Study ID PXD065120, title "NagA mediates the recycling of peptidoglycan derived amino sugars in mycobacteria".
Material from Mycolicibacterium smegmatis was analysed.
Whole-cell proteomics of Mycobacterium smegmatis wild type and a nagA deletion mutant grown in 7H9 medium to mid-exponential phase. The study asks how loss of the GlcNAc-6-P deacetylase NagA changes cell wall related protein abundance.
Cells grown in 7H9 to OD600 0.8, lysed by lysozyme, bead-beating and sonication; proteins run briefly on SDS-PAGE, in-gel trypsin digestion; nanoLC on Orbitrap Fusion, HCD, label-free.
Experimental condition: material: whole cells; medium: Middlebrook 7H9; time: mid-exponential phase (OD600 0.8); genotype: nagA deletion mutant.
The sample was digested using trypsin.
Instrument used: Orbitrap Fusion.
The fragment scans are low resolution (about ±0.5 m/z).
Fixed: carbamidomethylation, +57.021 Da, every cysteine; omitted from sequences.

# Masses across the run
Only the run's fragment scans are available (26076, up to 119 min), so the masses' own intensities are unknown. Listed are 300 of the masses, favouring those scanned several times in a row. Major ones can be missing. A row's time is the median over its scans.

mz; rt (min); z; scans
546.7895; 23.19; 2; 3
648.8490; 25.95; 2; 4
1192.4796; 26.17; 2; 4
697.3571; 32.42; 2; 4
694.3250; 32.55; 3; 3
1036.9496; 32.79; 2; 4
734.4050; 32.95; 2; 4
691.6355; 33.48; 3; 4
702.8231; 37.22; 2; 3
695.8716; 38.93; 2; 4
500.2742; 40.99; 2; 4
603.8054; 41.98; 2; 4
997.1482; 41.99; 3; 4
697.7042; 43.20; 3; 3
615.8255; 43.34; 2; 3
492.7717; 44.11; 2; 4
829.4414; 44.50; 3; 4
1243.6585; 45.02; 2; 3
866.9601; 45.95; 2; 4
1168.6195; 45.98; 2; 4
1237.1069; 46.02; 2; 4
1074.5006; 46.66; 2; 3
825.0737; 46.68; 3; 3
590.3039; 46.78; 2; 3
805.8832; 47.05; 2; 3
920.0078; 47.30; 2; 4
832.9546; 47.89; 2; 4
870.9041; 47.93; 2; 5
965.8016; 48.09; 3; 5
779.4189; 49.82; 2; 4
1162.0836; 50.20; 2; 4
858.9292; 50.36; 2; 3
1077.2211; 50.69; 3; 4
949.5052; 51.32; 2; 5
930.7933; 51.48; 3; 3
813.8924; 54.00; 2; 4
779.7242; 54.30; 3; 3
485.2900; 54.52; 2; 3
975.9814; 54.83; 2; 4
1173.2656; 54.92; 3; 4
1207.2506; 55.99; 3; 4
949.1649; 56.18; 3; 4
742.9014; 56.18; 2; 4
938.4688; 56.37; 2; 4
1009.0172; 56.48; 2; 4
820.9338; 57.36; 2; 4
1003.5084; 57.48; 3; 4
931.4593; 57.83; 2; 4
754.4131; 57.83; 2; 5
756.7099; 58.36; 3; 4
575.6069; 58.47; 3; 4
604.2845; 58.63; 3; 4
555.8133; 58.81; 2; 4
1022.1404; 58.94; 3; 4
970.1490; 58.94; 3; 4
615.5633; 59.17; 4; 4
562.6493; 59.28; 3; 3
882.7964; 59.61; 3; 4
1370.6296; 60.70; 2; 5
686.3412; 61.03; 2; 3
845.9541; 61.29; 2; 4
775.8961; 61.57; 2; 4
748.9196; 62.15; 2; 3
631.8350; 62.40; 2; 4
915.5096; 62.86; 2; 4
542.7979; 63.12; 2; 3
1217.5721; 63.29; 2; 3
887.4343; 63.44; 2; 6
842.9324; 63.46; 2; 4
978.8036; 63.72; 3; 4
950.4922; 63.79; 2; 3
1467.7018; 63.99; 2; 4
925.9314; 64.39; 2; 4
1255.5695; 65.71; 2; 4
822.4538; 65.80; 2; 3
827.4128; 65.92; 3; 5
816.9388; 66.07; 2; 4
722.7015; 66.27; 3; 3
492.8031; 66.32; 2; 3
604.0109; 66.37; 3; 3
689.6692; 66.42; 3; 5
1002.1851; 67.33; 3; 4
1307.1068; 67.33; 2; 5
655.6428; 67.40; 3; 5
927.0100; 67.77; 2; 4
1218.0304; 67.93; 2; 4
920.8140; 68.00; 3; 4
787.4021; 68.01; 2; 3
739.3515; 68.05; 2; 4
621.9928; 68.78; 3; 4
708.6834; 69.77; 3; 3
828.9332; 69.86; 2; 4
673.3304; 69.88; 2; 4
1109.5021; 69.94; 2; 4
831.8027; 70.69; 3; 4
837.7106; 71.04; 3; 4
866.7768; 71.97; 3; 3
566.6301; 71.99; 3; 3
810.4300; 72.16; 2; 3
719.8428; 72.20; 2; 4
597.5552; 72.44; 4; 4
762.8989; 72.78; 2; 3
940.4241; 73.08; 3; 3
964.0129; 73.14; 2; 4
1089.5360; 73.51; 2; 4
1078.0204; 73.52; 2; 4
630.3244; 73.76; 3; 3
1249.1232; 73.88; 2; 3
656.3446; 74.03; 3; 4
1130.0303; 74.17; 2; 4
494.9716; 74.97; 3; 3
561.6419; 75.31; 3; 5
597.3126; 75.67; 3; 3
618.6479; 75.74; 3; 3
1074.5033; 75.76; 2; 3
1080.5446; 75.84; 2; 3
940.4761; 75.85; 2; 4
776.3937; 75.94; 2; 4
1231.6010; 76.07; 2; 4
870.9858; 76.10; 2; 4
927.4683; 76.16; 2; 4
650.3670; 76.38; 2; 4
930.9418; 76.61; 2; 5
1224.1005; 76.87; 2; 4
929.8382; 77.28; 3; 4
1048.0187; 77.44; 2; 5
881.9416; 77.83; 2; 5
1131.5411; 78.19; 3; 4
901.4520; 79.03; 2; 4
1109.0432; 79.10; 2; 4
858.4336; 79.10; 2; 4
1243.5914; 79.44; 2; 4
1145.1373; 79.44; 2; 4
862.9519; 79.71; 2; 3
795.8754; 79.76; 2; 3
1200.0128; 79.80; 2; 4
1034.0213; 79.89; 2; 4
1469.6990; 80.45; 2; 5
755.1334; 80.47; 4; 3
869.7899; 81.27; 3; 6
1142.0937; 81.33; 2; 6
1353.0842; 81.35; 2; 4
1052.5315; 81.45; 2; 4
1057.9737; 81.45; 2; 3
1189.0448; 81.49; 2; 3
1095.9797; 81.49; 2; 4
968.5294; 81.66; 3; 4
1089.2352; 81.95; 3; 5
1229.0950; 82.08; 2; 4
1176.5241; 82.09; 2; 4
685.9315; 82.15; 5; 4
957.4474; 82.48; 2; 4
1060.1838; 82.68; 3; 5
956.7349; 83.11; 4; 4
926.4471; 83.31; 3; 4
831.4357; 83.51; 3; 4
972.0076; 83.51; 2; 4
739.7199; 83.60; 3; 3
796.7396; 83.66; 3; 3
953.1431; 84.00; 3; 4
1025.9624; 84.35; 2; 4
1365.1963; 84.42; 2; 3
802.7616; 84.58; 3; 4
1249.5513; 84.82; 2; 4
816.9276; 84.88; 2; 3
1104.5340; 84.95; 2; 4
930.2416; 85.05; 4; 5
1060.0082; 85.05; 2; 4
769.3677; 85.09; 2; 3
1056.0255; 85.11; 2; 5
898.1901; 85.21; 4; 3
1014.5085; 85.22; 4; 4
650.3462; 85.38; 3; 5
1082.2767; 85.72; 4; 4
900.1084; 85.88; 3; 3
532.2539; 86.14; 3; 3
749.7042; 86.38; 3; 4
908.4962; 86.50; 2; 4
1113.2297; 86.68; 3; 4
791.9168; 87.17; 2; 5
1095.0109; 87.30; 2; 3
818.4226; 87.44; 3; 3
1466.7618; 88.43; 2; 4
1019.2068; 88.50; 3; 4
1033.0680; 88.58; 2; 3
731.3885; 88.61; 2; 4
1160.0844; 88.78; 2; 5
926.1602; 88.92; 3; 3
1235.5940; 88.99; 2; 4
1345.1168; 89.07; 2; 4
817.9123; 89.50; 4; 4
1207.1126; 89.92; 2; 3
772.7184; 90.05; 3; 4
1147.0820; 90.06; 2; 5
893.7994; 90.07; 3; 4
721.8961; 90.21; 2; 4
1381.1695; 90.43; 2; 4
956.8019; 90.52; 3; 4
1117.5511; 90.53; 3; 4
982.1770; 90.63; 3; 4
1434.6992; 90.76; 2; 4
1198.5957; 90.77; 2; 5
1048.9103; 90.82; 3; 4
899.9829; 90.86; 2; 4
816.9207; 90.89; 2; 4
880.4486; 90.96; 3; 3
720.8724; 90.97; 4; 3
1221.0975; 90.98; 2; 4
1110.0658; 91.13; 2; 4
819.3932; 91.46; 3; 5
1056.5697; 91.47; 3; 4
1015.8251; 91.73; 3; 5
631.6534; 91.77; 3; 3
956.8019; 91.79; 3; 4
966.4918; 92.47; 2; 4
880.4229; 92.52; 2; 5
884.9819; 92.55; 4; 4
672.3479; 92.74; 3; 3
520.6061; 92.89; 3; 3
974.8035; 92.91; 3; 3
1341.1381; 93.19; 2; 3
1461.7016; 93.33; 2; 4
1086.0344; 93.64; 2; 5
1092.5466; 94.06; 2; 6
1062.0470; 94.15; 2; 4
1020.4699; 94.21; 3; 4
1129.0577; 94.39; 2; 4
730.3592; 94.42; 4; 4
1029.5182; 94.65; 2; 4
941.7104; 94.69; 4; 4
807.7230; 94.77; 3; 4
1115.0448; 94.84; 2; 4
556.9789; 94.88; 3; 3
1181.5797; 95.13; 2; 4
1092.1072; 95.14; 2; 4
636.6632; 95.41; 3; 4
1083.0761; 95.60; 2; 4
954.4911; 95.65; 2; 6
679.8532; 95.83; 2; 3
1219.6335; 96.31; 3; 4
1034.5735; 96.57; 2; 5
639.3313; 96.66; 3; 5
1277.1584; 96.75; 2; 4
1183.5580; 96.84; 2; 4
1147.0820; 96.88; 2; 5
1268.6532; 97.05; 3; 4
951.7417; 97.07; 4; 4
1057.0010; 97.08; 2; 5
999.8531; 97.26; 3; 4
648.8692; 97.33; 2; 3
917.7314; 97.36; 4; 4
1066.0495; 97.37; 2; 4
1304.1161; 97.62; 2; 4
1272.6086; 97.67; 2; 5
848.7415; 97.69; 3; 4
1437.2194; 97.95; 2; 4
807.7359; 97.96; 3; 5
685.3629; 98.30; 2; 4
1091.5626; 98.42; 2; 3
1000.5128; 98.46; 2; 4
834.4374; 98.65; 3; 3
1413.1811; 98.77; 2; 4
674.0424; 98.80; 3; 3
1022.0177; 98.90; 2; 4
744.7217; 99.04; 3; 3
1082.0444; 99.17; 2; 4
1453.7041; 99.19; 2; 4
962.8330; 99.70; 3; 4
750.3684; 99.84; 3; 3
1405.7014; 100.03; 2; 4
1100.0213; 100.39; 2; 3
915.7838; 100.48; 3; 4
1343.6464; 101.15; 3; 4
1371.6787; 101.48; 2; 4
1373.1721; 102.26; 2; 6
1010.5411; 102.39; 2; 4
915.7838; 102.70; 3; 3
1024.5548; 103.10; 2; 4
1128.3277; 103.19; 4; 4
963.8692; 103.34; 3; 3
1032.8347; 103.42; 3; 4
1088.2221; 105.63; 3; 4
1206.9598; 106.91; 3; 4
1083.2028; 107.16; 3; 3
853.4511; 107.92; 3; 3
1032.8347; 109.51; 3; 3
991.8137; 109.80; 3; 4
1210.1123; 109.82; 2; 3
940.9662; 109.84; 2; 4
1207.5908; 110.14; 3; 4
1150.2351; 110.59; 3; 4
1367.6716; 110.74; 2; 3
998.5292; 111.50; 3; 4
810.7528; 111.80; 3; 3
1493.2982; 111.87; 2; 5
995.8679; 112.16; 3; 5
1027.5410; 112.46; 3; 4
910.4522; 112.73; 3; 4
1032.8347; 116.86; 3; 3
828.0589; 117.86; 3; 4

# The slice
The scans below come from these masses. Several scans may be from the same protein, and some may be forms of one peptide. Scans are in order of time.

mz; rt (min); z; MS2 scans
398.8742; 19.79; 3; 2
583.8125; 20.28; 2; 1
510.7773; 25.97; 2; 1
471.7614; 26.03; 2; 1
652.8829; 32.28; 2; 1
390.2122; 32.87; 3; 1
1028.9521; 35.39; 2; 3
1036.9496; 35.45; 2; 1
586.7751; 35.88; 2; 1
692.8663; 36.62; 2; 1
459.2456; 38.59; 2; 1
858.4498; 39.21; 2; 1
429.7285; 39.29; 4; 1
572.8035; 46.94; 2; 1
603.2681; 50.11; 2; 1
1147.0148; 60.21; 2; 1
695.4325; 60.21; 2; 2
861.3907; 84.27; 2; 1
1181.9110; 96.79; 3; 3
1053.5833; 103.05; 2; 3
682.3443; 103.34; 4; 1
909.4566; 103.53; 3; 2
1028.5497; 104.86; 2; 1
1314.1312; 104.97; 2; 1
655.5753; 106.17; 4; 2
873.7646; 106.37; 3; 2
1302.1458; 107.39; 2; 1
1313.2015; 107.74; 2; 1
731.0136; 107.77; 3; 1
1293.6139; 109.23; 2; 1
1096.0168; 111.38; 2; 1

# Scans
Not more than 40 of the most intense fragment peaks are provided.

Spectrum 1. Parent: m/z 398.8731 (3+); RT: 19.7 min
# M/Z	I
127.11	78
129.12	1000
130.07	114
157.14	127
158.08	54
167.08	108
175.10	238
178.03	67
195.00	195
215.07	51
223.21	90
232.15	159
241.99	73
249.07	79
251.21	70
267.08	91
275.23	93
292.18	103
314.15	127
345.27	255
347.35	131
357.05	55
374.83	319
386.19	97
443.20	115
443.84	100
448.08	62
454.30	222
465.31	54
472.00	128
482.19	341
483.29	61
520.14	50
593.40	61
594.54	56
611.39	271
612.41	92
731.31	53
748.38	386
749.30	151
Assigned peaks:
127.11  b2^2
157.14  y1-H2O
175.10  y1
215.07  y2-NH3
232.15  y2
345.27  y3
472.00  y8^2
482.19  b8^2
Likeliest peptide: DHVCPQLIGR - 0.90

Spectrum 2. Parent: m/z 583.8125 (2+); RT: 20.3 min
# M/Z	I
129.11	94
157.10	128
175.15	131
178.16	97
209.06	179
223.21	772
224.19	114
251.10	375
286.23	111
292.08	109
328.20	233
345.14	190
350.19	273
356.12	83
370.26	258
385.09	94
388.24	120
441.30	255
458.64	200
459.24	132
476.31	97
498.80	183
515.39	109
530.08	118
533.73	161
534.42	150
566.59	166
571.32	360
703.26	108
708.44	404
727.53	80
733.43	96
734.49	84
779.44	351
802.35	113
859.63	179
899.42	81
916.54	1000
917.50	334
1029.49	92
Assigned peaks:
157.10  y1-H2O
175.15  y1
223.21  a2
251.10  b2
286.23  y5^2
328.20  y3-NH3
345.14  y3
370.26  b3-H2O
388.24  b3
441.30  b4-H2O
459.24  b4
515.39  y9^2
571.32  y5
708.44  y6
779.44  y7
899.42  y8-NH3
916.54  y8
917.50  y8+i
1029.49  y9
Likeliest peptide: HIHAHPELGR - 0.99

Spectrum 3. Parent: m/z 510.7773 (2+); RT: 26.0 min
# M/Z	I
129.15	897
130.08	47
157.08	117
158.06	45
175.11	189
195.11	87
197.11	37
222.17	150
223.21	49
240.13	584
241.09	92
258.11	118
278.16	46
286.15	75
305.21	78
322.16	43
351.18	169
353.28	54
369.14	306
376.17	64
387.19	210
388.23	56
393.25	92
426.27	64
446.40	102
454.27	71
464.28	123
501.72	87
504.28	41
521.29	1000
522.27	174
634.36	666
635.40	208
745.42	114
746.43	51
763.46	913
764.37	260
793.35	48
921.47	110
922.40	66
Assigned peaks:
157.08  y1-H2O
175.11  y1
240.13  b2-H2O
258.11  b2
305.21  y2-NH3
322.16  y2
369.14  b3-H2O
376.17  y3-NH3
387.19  b3
388.23  b3+i
393.25  y3
446.40  y8^2
464.28  y4
501.72  prec-H2O^2
504.28  y5-NH3
521.29  y5
522.27  y5+i
634.36  y6
635.40  y6+i
745.42  y7-H2O
763.46  y7
764.37  y7+i
Likeliest peptide: EKEIGAAFR - 0.99

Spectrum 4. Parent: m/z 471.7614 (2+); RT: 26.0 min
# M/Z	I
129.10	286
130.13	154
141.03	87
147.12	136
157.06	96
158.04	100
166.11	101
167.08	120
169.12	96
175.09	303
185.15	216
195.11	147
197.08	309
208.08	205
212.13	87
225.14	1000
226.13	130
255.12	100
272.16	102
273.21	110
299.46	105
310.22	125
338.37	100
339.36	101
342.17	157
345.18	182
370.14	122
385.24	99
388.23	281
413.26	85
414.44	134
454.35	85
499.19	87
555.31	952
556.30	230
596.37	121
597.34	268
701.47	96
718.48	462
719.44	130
Assigned peaks:
175.09  y1
197.08  a2
225.14  b2
370.14  b3-H2O
388.23  b3
555.31  y5
556.30  y5+i
701.47  y6-NH3
718.48  y6
719.44  y6+i
Likeliest peptide: SHYPVLAR - 0.90

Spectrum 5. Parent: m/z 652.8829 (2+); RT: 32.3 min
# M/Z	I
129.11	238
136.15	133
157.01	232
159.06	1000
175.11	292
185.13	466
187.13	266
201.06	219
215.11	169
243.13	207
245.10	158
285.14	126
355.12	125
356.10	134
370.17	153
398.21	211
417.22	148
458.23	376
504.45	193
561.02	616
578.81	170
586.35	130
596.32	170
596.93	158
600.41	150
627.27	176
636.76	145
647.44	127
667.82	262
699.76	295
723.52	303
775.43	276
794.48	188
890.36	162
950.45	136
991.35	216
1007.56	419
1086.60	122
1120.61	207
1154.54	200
Assigned peaks:
157.01  a2 or y1-H2O
159.06  immonium W
175.11  y1
185.13  b2
355.12  b4
398.21  y6^2
458.23  y3
504.45  y9^2
561.02  y10^2
586.35  y4
596.32  y11^2
723.52  y5
794.48  y6
950.45  y8
1007.56  y9
1120.61  y10
Likeliest peptide: IALGGVAHKPWR - 0.99

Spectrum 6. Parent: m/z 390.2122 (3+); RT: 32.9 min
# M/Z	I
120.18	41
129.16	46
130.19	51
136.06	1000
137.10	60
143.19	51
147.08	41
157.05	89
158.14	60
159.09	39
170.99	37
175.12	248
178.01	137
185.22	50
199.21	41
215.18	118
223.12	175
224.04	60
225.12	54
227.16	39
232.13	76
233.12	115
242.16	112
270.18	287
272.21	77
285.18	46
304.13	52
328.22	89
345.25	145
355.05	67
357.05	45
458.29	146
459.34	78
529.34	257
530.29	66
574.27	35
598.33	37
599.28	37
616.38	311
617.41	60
Assigned peaks:
120.18  immonium F
129.16  a1
136.06  b2^2
157.05  y1-H2O or y2^2
175.12  y1
242.16  a2
270.18  b2
345.25  y5^2
574.27  y4
Likeliest peptide: RLPIDDFHR - 0.99

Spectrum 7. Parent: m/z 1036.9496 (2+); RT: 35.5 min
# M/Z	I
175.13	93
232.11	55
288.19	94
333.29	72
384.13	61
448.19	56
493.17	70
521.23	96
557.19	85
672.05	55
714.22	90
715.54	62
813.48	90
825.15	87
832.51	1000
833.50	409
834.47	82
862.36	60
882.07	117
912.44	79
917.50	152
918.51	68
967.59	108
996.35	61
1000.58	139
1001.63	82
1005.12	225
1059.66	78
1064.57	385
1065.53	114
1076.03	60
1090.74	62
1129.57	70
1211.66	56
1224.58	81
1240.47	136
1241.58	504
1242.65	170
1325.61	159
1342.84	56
Assigned peaks:
175.13  y1
232.11  y2
333.29  y3
448.19  b3
557.19  a4
813.48  y14^2
862.36  b6
882.07  y15^2
967.59  y9
1064.57  y10
1065.53  y10+i
1211.66  y11
1325.61  y12
Likeliest peptide: YM(ox)HHYNFPPYSTGETGR - 0.99

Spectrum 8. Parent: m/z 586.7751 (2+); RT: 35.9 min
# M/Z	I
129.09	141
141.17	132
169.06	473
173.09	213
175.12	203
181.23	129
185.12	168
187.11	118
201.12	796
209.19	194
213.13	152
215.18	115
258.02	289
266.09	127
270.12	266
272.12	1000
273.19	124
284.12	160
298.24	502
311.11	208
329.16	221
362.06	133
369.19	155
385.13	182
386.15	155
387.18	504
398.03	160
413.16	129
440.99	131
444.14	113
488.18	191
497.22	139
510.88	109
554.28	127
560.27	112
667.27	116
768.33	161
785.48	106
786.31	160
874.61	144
Assigned peaks:
173.09  a2
201.12  b2
258.02  b3
272.12  y3-H2O
311.11  b4-H2O
329.16  b4
369.19  y4-H2O
387.18  y4
488.18  y5
667.27  b8-H2O
768.33  b9-H2O
786.31  b9
Likeliest peptide: AEGAAADVTPAEA - 0.90

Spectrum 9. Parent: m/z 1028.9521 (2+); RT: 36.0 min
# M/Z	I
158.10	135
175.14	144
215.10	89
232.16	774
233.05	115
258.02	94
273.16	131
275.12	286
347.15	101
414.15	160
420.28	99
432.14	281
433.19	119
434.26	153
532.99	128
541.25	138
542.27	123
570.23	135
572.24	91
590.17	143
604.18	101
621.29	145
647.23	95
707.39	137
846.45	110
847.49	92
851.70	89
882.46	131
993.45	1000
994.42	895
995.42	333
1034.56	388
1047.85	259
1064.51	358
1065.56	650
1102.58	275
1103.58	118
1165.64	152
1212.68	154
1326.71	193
Relative to scan 7, this peptide measures about 15.99 Da lighter. Shared peaks include scan 7's y1, y2 and y10. Moved by the same mass: that scan's b3 to 432.14, b6 to 846.45.
Assigned peaks:
158.10  y1-NH3
175.14  y1
215.10  y2-NH3
232.16  y2
414.15  b3-H2O
432.14  b3
532.99  y10^2
541.25  a4
707.39  y7
846.45  b6
993.45  b7
1064.51  y10
Likeliest peptide: YMHHYNFPPYSTGETGR - 0.90

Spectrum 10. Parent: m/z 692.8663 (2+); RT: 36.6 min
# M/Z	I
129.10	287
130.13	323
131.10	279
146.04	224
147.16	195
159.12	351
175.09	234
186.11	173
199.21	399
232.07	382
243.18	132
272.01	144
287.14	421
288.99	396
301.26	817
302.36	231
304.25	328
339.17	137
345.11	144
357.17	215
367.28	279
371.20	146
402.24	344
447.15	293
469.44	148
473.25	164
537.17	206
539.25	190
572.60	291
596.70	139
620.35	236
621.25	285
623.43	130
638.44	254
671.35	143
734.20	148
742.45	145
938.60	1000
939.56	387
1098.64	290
Assigned peaks:
129.10  y1-H2O
130.13  y1-NH3
147.16  y1
159.12  b2
186.11  y2-H2O
287.14  b3
301.26  y3
402.24  y4
447.15  b4
473.25  y5
671.35  y7
742.45  y8
938.60  y10
939.56  y10+i
1098.64  y11
Likeliest peptide: SAQCPVAVVATPGK - 0.99

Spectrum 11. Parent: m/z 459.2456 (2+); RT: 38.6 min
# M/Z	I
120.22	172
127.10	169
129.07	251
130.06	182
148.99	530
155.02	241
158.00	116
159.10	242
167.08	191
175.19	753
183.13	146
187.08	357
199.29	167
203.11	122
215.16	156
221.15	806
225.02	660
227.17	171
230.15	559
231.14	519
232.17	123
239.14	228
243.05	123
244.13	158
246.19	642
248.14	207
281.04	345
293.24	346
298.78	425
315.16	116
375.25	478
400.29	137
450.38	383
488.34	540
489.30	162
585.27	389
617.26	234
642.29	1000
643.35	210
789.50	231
Assigned peaks:
120.22  immonium F
175.19  y1
246.19  y2
248.14  a2
293.24  y5^2
315.16  b3-H2O
375.25  y3
450.38  prec-H2O^2
488.34  y4
489.30  y4+i
585.27  y5
642.29  y6
643.35  y6+i
789.50  y7
Likeliest peptide: QFGPLEAR - 0.99

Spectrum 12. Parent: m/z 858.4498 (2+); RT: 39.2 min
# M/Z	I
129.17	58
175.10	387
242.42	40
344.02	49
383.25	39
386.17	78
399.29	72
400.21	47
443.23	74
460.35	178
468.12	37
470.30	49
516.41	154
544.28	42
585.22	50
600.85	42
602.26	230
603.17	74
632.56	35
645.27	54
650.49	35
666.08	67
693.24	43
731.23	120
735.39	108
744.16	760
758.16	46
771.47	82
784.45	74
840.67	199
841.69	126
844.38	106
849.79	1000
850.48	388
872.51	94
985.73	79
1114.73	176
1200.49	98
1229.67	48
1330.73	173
Assigned peaks:
175.10  y1
386.17  b3
399.29  y3-H2O
470.30  b4-NH3
516.41  y4
585.22  b5-NH3
600.85  b10^2
602.26  b5
603.17  b5+i
645.27  y5
650.49  b11^2
666.08  y11^2
731.23  b6
735.39  y12-H2O^2 or y12-NH3^2
744.16  y12^2
771.47  b13^2
844.38  b7
849.79  prec-H2O^2
872.51  y7
985.73  y8
1114.73  y9
1200.49  b10
1229.67  y10
1330.73  y11
Likeliest peptide: NDRTDEIKVEVLER - 0.99

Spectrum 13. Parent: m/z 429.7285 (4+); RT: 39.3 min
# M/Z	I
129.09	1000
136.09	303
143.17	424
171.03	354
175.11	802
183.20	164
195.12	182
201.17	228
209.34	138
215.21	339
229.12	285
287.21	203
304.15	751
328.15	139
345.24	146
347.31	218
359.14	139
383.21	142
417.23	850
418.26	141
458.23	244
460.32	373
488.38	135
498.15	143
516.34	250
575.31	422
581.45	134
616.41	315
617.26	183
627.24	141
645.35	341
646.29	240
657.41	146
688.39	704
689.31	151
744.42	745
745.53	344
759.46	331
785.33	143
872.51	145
Same neutral mass as scan 12, at another charge and at about the same time. The peaks in common include that scan's y1, y4, y5 and y7.
Assigned peaks:
175.11  y1
209.34  y3^2
287.21  y2-NH3
304.15  y2
417.23  y3
418.26  y3+i
516.34  y4
627.24  y5-H2O
645.35  y5
744.42  y6
745.53  y6+i
872.51  y7
Likeliest peptide: NDRTDEIKVEVLER - 0.99

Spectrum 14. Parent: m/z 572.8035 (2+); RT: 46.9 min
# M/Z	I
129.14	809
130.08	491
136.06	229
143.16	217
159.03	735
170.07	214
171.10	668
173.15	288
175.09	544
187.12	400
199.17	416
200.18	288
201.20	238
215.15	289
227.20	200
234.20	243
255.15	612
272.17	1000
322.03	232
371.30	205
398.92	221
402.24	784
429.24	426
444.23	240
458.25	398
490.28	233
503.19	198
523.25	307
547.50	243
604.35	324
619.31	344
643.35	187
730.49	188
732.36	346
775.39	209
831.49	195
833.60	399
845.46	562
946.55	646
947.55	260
Assigned peaks:
129.14  y1-H2O
234.20  y2
272.17  a2
402.24  y4
643.35  y7
730.49  y8
845.46  y9
Likeliest peptide: WIDSGALPASK - 0.99

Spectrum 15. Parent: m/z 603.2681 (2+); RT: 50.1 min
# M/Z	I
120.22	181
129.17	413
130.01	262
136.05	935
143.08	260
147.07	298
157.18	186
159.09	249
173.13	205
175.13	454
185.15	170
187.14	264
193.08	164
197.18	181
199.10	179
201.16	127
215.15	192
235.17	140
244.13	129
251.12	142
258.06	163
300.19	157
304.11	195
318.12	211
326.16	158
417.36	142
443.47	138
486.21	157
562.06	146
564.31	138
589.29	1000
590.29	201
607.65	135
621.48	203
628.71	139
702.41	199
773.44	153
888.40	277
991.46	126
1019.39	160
Assigned peaks:
157.18  y1-H2O
159.09  a2
175.13  y1
187.14  b2
300.19  b3-H2O
318.12  b3
486.21  b5-H2O
589.29  y5
590.29  y5+i
702.41  y6
773.44  y7
888.40  y8
1019.39  y9
Likeliest peptide: ADMDALPMADR - 0.99

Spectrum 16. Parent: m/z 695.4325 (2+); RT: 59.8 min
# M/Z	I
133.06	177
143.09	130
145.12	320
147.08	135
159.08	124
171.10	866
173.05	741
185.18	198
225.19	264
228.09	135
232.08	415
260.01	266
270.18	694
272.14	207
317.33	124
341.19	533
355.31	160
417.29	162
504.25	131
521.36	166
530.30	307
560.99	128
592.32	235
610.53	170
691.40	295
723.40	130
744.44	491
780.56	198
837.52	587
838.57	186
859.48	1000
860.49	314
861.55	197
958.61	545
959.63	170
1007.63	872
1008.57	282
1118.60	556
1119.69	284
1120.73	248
Assigned peaks:
143.09  a2
147.08  y1
171.10  b2
270.18  b3
317.33  y3
355.31  a4
504.25  y11^2
560.99  y12^2
592.32  b7-H2O or y6-H2O
723.40  y7
780.56  b9 or y8
837.52  y9
838.57  y9+i
1007.63  y11
1008.57  y11+i
1120.73  y12
Likeliest peptide: VAVIGLGGLGHVAVK - 0.99

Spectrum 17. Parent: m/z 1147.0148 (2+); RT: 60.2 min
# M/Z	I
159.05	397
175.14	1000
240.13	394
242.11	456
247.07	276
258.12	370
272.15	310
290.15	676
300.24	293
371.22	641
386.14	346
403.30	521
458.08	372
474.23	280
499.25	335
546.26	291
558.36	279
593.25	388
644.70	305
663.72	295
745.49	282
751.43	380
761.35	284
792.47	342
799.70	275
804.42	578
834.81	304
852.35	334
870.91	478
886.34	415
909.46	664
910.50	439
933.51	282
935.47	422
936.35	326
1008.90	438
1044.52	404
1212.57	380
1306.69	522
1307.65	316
Assigned peaks:
175.14  y1
242.11  b3
290.15  y2
371.22  b4
403.30  y3
474.23  y4
499.25  b5
751.43  y6
804.42  b7-H2O
852.35  y7
909.46  y8
910.50  y8+i
1212.57  y11
Likeliest peptide: AGLEQYCTGTGM(ox)VGTYNAIDR - 0.99

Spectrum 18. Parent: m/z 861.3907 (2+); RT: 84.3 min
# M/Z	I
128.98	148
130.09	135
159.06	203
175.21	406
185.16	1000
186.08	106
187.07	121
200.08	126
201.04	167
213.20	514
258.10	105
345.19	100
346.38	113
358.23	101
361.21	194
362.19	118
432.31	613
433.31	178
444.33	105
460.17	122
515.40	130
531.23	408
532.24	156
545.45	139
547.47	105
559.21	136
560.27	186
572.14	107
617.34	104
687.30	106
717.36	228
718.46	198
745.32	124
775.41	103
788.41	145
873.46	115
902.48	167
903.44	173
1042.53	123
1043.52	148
Assigned peaks:
175.21  y1
361.21  y2
432.31  y3
433.31  y3+i
531.23  y4
532.24  y4+i
Likeliest peptide: WLAEHYDEM(ox)VAWR - 0.90

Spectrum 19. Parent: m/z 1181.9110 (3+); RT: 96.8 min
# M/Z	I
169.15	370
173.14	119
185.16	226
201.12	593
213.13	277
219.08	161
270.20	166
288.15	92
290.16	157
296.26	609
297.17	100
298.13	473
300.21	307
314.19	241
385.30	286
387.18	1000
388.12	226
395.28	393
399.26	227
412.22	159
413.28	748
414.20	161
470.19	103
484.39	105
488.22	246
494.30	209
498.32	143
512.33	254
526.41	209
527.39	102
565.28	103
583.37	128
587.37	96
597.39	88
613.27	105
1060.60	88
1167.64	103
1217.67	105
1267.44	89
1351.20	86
Assigned peaks:
173.14  a2
201.12  b2
219.08  y2
290.16  y3
296.26  b3-H2O
314.19  b3
385.30  a4
387.18  y4
388.12  y4+i
395.28  b4-H2O
413.28  b4
414.20  b4+i
470.19  y5-H2O
488.22  y5
498.32  a5
526.41  b5
587.37  y6
597.39  a6
Likeliest peptide: ISLVLVAEESAESAESAGDKGAEKAEGAAADVTPAEA - 0.90

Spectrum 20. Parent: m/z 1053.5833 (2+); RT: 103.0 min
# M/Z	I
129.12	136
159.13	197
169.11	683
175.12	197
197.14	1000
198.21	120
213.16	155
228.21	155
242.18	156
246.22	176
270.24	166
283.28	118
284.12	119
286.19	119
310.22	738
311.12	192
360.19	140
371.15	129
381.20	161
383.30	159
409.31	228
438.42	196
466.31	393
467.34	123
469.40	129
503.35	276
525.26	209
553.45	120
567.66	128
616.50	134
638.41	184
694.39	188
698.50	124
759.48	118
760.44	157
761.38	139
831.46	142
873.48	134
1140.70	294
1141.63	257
Assigned peaks:
129.12  y1-H2O
159.13  immonium W
169.11  a2
197.14  b2
228.21  y2-H2O
246.22  y2
310.22  b3
409.31  b4
438.42  a5
466.31  b5
467.34  b5+i
503.35  y4
616.50  y5
694.39  b7
873.48  y8
1140.70  y11
1141.63  y11+i
Likeliest peptide: PVIVGIDGSQPAVDAAIWAVK - 0.99

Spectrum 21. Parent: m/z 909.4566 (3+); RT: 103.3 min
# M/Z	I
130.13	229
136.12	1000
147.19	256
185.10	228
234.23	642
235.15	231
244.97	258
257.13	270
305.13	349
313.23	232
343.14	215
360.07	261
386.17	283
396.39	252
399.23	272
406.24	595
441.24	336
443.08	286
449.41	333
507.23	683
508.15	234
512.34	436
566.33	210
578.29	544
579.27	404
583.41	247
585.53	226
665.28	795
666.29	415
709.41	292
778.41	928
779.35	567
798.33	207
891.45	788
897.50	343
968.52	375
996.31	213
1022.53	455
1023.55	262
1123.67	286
Assigned peaks:
130.13  y1-NH3
136.12  immonium Y
147.19  y1
185.10  b2
234.23  y2
305.13  y3
313.23  b3
406.24  y4
441.24  b4
449.41  b10^2
507.23  y5
508.15  y5+i
512.34  b5
566.33  b6-NH3 or b12^2
578.29  y6
583.41  b6
665.28  y7
666.29  y7+i
709.41  b8-H2O
778.41  y8
779.35  y8+i
798.33  b9 or y15^2
891.45  y9
897.50  b10
968.52  b11
1022.53  y10
1023.55  y10+i
1123.67  y11
Likeliest peptide: LAQQAAGSAVAYLDDETMLLSATTASK - 0.99

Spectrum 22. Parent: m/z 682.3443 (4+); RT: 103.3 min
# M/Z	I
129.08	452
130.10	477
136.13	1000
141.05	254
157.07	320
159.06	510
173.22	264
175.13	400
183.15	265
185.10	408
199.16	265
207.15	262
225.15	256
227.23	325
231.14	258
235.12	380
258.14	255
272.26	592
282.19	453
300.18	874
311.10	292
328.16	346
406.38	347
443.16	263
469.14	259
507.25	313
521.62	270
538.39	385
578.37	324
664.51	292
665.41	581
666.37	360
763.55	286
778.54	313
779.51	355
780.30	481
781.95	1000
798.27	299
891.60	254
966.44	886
The same neutral mass as scan 21, in a different charge state and at about the same time. The peaks in common include that scan's b2, y4, y5, y6, y7, y8 and y9.
Assigned peaks:
129.08  y1-H2O
136.13  immonium Y
157.07  a2
185.10  b2
406.38  y4
507.25  y5
578.37  y6
665.41  y7
778.54  y8
798.27  b9 or y15^2
891.60  y9
Likeliest peptide: LAQQAAGSAVAYLDDETMLLSATTASK - 0.90

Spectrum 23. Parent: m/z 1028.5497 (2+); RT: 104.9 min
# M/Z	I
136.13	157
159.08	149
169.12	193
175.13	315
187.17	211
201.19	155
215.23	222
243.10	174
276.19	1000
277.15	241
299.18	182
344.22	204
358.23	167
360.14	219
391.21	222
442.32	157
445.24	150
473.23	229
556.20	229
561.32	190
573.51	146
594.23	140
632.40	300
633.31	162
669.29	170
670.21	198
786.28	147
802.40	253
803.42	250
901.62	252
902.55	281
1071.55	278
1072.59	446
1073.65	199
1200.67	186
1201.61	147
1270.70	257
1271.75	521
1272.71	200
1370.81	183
Assigned peaks:
175.13  y1
187.17  a2
215.23  b2
276.19  y2
391.21  y3
445.24  b4
556.20  b5-H2O
561.32  y5
632.40  y6
633.31  y6+i
669.29  b6-H2O
786.28  b7
802.40  y8
901.62  y9
1071.55  y11
1270.70  y13
Likeliest peptide: TLDDELVAQGIVGIAGIDTR - 0.99

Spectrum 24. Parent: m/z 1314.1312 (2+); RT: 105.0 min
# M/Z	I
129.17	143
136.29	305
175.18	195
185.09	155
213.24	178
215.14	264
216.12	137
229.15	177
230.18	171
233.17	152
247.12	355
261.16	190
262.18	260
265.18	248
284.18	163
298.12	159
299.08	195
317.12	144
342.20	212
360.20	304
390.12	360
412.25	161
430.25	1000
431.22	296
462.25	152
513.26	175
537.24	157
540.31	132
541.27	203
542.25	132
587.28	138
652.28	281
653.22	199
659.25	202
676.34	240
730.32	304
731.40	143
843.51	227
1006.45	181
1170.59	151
Assigned peaks:
129.17  y1-H2O
247.12  b2-H2O
262.18  y2
265.18  b2
360.20  b3-H2O
412.25  y4-H2O
430.25  y4
431.22  y4+i
462.25  b4-NH3
540.31  y5-H2O
541.27  y5-NH3
659.25  y6
676.34  b7-H2O
730.32  y7
731.40  y7+i
843.51  y8
1006.45  y9
Likeliest peptide: YTLTSGAPYEFDLYYLATQPADK - 0.90

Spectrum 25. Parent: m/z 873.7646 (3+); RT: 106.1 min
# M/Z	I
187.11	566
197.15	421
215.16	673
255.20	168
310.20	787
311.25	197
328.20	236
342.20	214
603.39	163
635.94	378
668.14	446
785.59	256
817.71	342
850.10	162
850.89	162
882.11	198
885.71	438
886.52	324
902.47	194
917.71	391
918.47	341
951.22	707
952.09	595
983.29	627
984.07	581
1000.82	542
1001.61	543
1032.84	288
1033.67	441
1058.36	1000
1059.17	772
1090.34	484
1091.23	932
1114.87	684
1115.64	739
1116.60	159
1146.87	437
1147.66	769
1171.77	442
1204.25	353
Assigned peaks:
187.11  a2
197.15  b2-H2O
215.16  b2
255.20  y2-NH3
310.20  b3-H2O
328.20  b3
603.39  y5
668.14  y11^2
817.71  y14^2
882.11  y15^2
917.71  y16^2
983.29  y17^2
1032.84  y18^2
1090.34  y19^2
1146.87  y20^2
Likeliest peptide: LTILDVMAEAIDRPDEM(ox)SPYAPR - 0.90

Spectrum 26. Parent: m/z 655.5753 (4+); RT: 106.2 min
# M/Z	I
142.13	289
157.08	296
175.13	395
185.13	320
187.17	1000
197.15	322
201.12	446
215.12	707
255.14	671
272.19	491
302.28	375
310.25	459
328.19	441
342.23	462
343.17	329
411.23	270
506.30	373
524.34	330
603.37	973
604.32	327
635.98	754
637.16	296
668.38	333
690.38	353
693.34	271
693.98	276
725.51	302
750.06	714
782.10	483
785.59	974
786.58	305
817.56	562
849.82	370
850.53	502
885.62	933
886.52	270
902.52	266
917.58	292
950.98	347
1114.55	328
The same neutral mass as scan 25, at another charge and at about the same time. Shared peaks include scan 25's b2, b3, y5, y14^2 and y16^2.
Assigned peaks:
157.08  y1-H2O
175.13  y1
187.17  a2
197.15  b2-H2O
215.12  b2
272.19  y2
302.28  y5^2
310.25  b3-H2O
328.19  b3
506.30  y4
603.37  y5
604.32  y5+i
690.38  y6
725.51  y12^2
782.10  y13^2
817.56  y14^2
917.58  y16^2
Likeliest peptide: LTILDVMAEAIDRPDEM(ox)SPYAPR - 0.99

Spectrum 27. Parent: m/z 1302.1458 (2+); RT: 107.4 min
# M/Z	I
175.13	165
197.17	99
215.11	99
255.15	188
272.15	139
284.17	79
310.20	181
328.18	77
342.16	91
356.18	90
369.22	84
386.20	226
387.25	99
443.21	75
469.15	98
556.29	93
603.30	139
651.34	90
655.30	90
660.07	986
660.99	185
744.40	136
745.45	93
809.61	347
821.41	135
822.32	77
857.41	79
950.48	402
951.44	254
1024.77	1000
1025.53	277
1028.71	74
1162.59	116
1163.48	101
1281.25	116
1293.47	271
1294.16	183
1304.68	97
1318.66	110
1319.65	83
Compared with scan 25, this peptide measures about 15.99 Da lighter. The peaks in common include that scan's b2, b3 and y5. Shifted by that mass, divided by the ion's charge: that scan's y11^2 to 660.07, y14^2 to 809.61, y18^2 to 1024.77.
Assigned peaks:
175.13  y1
197.17  b2-H2O
215.11  b2
255.15  y2-NH3
272.15  y2
310.20  b3-H2O
328.18  b3
556.29  b5
603.30  y5
655.30  b6
660.07  y11^2
809.61  y14^2
821.41  y7
822.32  y7+i
857.41  b8
950.48  y8
951.44  y8+i
1024.77  y18^2
1162.59  y10
1163.48  y10+i
1293.47  prec-H2O^2
1318.66  y11
1319.65  y11+i
Likeliest peptide: LTILDVMAEAIDRPDEMSPYAPR - 0.99

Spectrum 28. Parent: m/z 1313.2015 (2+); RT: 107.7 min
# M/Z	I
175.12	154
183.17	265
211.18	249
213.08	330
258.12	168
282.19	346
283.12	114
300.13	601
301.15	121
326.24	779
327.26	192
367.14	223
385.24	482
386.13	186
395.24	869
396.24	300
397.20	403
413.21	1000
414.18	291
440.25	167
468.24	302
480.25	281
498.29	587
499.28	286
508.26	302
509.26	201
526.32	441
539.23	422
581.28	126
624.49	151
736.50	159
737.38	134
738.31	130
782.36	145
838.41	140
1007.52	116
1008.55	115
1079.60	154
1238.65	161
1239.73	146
Assigned peaks:
175.12  y1
183.17  a2
211.18  b2
326.24  b3
385.24  y3
395.24  b4-H2O
396.24  b4-H2O+i
413.21  b4
414.18  b4+i
498.29  a5
508.26  b5-H2O
526.32  b5
736.50  b7 or y6
1007.52  y9
1238.65  y11
1239.73  y11+i
Likeliest peptide: IPDSLPLDAAAPLLCAGITTYSPLR - 0.90

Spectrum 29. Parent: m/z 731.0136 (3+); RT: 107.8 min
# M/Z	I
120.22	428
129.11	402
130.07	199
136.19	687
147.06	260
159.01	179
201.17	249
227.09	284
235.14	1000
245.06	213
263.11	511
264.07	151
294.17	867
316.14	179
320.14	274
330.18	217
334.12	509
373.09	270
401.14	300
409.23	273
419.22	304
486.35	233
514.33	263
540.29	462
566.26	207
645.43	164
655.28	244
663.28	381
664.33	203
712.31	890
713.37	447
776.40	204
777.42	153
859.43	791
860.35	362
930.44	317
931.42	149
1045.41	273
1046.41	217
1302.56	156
Assigned peaks:
120.22  immonium F
129.11  y1-H2O
136.19  immonium Y
147.06  y1
235.14  a2
245.06  b2-H2O
263.11  b2
294.17  y2
316.14  b3-H2O
334.12  b3
409.23  y3
419.22  a4
540.29  y4
655.28  y5
663.28  b6
664.33  b6+i
712.31  y6
713.37  y6+i
776.40  b7
859.43  y7
860.35  y7+i
930.44  y8
931.42  y8+i
1045.41  y9
1046.41  y9+i
1302.56  y12
Likeliest peptide: YVALTDILGAEDAFGDMDFK - 0.99

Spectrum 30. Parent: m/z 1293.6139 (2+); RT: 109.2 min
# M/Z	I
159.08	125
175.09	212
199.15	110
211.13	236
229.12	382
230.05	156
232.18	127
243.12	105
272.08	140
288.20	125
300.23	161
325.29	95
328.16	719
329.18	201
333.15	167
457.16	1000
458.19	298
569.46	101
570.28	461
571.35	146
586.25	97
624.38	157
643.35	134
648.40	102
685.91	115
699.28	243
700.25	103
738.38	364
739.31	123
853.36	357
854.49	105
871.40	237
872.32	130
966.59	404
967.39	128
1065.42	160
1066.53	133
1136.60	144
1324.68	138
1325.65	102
Assigned peaks:
175.09  y1
211.13  b2-H2O
229.12  b2
300.23  a3
328.16  b3
333.15  y3
457.16  b4
458.19  b4+i
570.28  b5
571.35  b5+i
624.38  y6
699.28  b6
700.25  b6+i
738.38  y7
739.31  y7+i
853.36  y8
854.49  y8+i
871.40  b8
872.32  b8+i
966.59  y9
967.39  y9+i
1065.42  y10
1066.53  y10+i
1136.60  y11
1324.68  y13
1325.65  y13+i
Likeliest peptide: (ac)-SVVELEDGVYESTAVIDNGSFGTR - 0.99

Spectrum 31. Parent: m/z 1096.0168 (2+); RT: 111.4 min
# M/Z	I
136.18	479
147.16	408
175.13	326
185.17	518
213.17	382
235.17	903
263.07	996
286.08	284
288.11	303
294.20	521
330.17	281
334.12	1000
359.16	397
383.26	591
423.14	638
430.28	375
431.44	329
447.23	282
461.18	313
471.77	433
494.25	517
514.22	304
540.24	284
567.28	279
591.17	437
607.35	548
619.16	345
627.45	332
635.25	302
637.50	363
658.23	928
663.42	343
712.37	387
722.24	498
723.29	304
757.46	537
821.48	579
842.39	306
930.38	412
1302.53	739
Same neutral mass as scan 29, at another charge, but 4 min later. Shared peaks include that scan's b3, b6, y1, y2, y4, y6, y8 and y12.
Assigned peaks:
147.16  y1
235.17  a2
263.07  b2
294.20  y2
334.12  b3
447.23  b4
540.24  y4
663.42  b6
712.37  y6
930.38  y8
1302.53  y12
Likeliest peptide: YVALTDILGAEDAFGDMDFK - 0.99

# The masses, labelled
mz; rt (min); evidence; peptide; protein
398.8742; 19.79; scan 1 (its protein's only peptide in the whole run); DHVCPQLIGR; Starvation-sensing protein RspA (A0QWE0) (rests on one peptide)
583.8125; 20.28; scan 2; HIHAHPELGR; Amidohydrolase (A0QT41)
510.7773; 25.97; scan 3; EKEIGAAFR; pnp
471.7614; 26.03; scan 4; SHYPVLAR; Oxidoreductase, molybdopterin-binding subunit (A0QQA5)
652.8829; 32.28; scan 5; IALGGVAHKPWR; Oxidoreductase, molybdopterin-binding subunit (A0QQA5)
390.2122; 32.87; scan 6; RLPIDDFHR; Oxidoreductase, molybdopterin-binding subunit (A0QQA5)
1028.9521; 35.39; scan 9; YMHHYNFPPYSTGETGR; pnp
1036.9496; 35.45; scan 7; YM(ox)HHYNFPPYSTGETGR; pnp
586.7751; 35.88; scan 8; AEGAAADVTPAEA; pnp
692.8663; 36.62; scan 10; SAQCPVAVVATPGK; Universal stress protein family protein (A0R2V3)
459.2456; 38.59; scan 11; QFGPLEAR; thiE
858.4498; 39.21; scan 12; NDRTDEIKVEVLER; pnp
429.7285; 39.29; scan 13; NDRTDEIKVEVLER; pnp
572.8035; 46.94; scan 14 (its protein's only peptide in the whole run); WIDSGALPASK; Transcriptional regulator, MerR family protein (A0QTZ3) (rests on one peptide)
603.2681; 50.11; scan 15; ADMDALPMADR; Amidohydrolase (A0QT41)
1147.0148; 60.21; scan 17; AGLEQYCTGTGM(ox)VGTYNAIDR; adhc1
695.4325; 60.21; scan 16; VAVIGLGGLGHVAVK; adhc1
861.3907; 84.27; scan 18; WLAEHYDEM(ox)VAWR; Amidohydrolase (A0QT41)
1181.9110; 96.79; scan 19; ISLVLVAEESAESAESAGDKGAEKAEGAAADVTPAEA; pnp
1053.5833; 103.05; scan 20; PVIVGIDGSQPAVDAAIWAVK; Universal stress protein family protein (A0R2V3)
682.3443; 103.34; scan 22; LAQQAAGSAVAYLDDETMLLSATTASK; pnp
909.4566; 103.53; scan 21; LAQQAAGSAVAYLDDETMLLSATTASK; pnp
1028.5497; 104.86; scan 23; TLDDELVAQGIVGIAGIDTR; carA
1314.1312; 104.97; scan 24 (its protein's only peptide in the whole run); YTLTSGAPYEFDLYYLATQPADK; Uncharacterized protein (I7G129) (rests on one peptide)
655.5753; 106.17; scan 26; LTILDVMAEAIDRPDEM(ox)SPYAPR; pnp
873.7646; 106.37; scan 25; LTILDVMAEAIDRPDEM(ox)SPYAPR; pnp
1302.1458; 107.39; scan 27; LTILDVMAEAIDRPDEMSPYAPR; pnp
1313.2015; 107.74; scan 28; IPDSLPLDAAAPLLCAGITTYSPLR; adhc1
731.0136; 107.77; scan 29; YVALTDILGAEDAFGDMDFK; pnp
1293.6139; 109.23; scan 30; (ac)-SVVELEDGVYESTAVIDNGSFGTR; pnp
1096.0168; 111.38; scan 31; YVALTDILGAEDAFGDMDFK; pnp

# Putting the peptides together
- Scans 2, 15 and 18: 3 peptides of Amidohydrolase (MSMEG_1703, A0QT41). These scans cover residues 12-24, 26-35 and 80-90 of its 390 residues.
- Scans 3, 7, 8, 9, 12, 13, 19, 21, 22, 25, 26, 27, 29, 30 and 31: 9 peptides of Polyribonucleotide nucleotidyltransferase (pnp, A0QVQ5). These scans cover residues 2-25, 34-60, 300-313, 322-330, 408-424, 515-534, 571-593 and 727-763 of its 763 residues.
- Scans 4, 5 and 6: 3 peptides of Oxidoreductase, molybdopterin-binding subunit (MSMEG_0685, A0QQA5). These scans cover residues 86-93, 186-194 and 261-272 of its 331 residues.
- Scans 10 and 20: 2 peptides of Universal stress protein family protein (MSMEG_5245, A0R2V3). These scans cover residues 6-26 and 128-141 of its 280 residues.
- Scans 16, 17 and 28: 3 peptides of NADP-dependent alcohol dehydrogenase C 1 (adhc1, P0CH36). These scans cover residues 102-122, 145-169 and 179-193 of its 349 residues.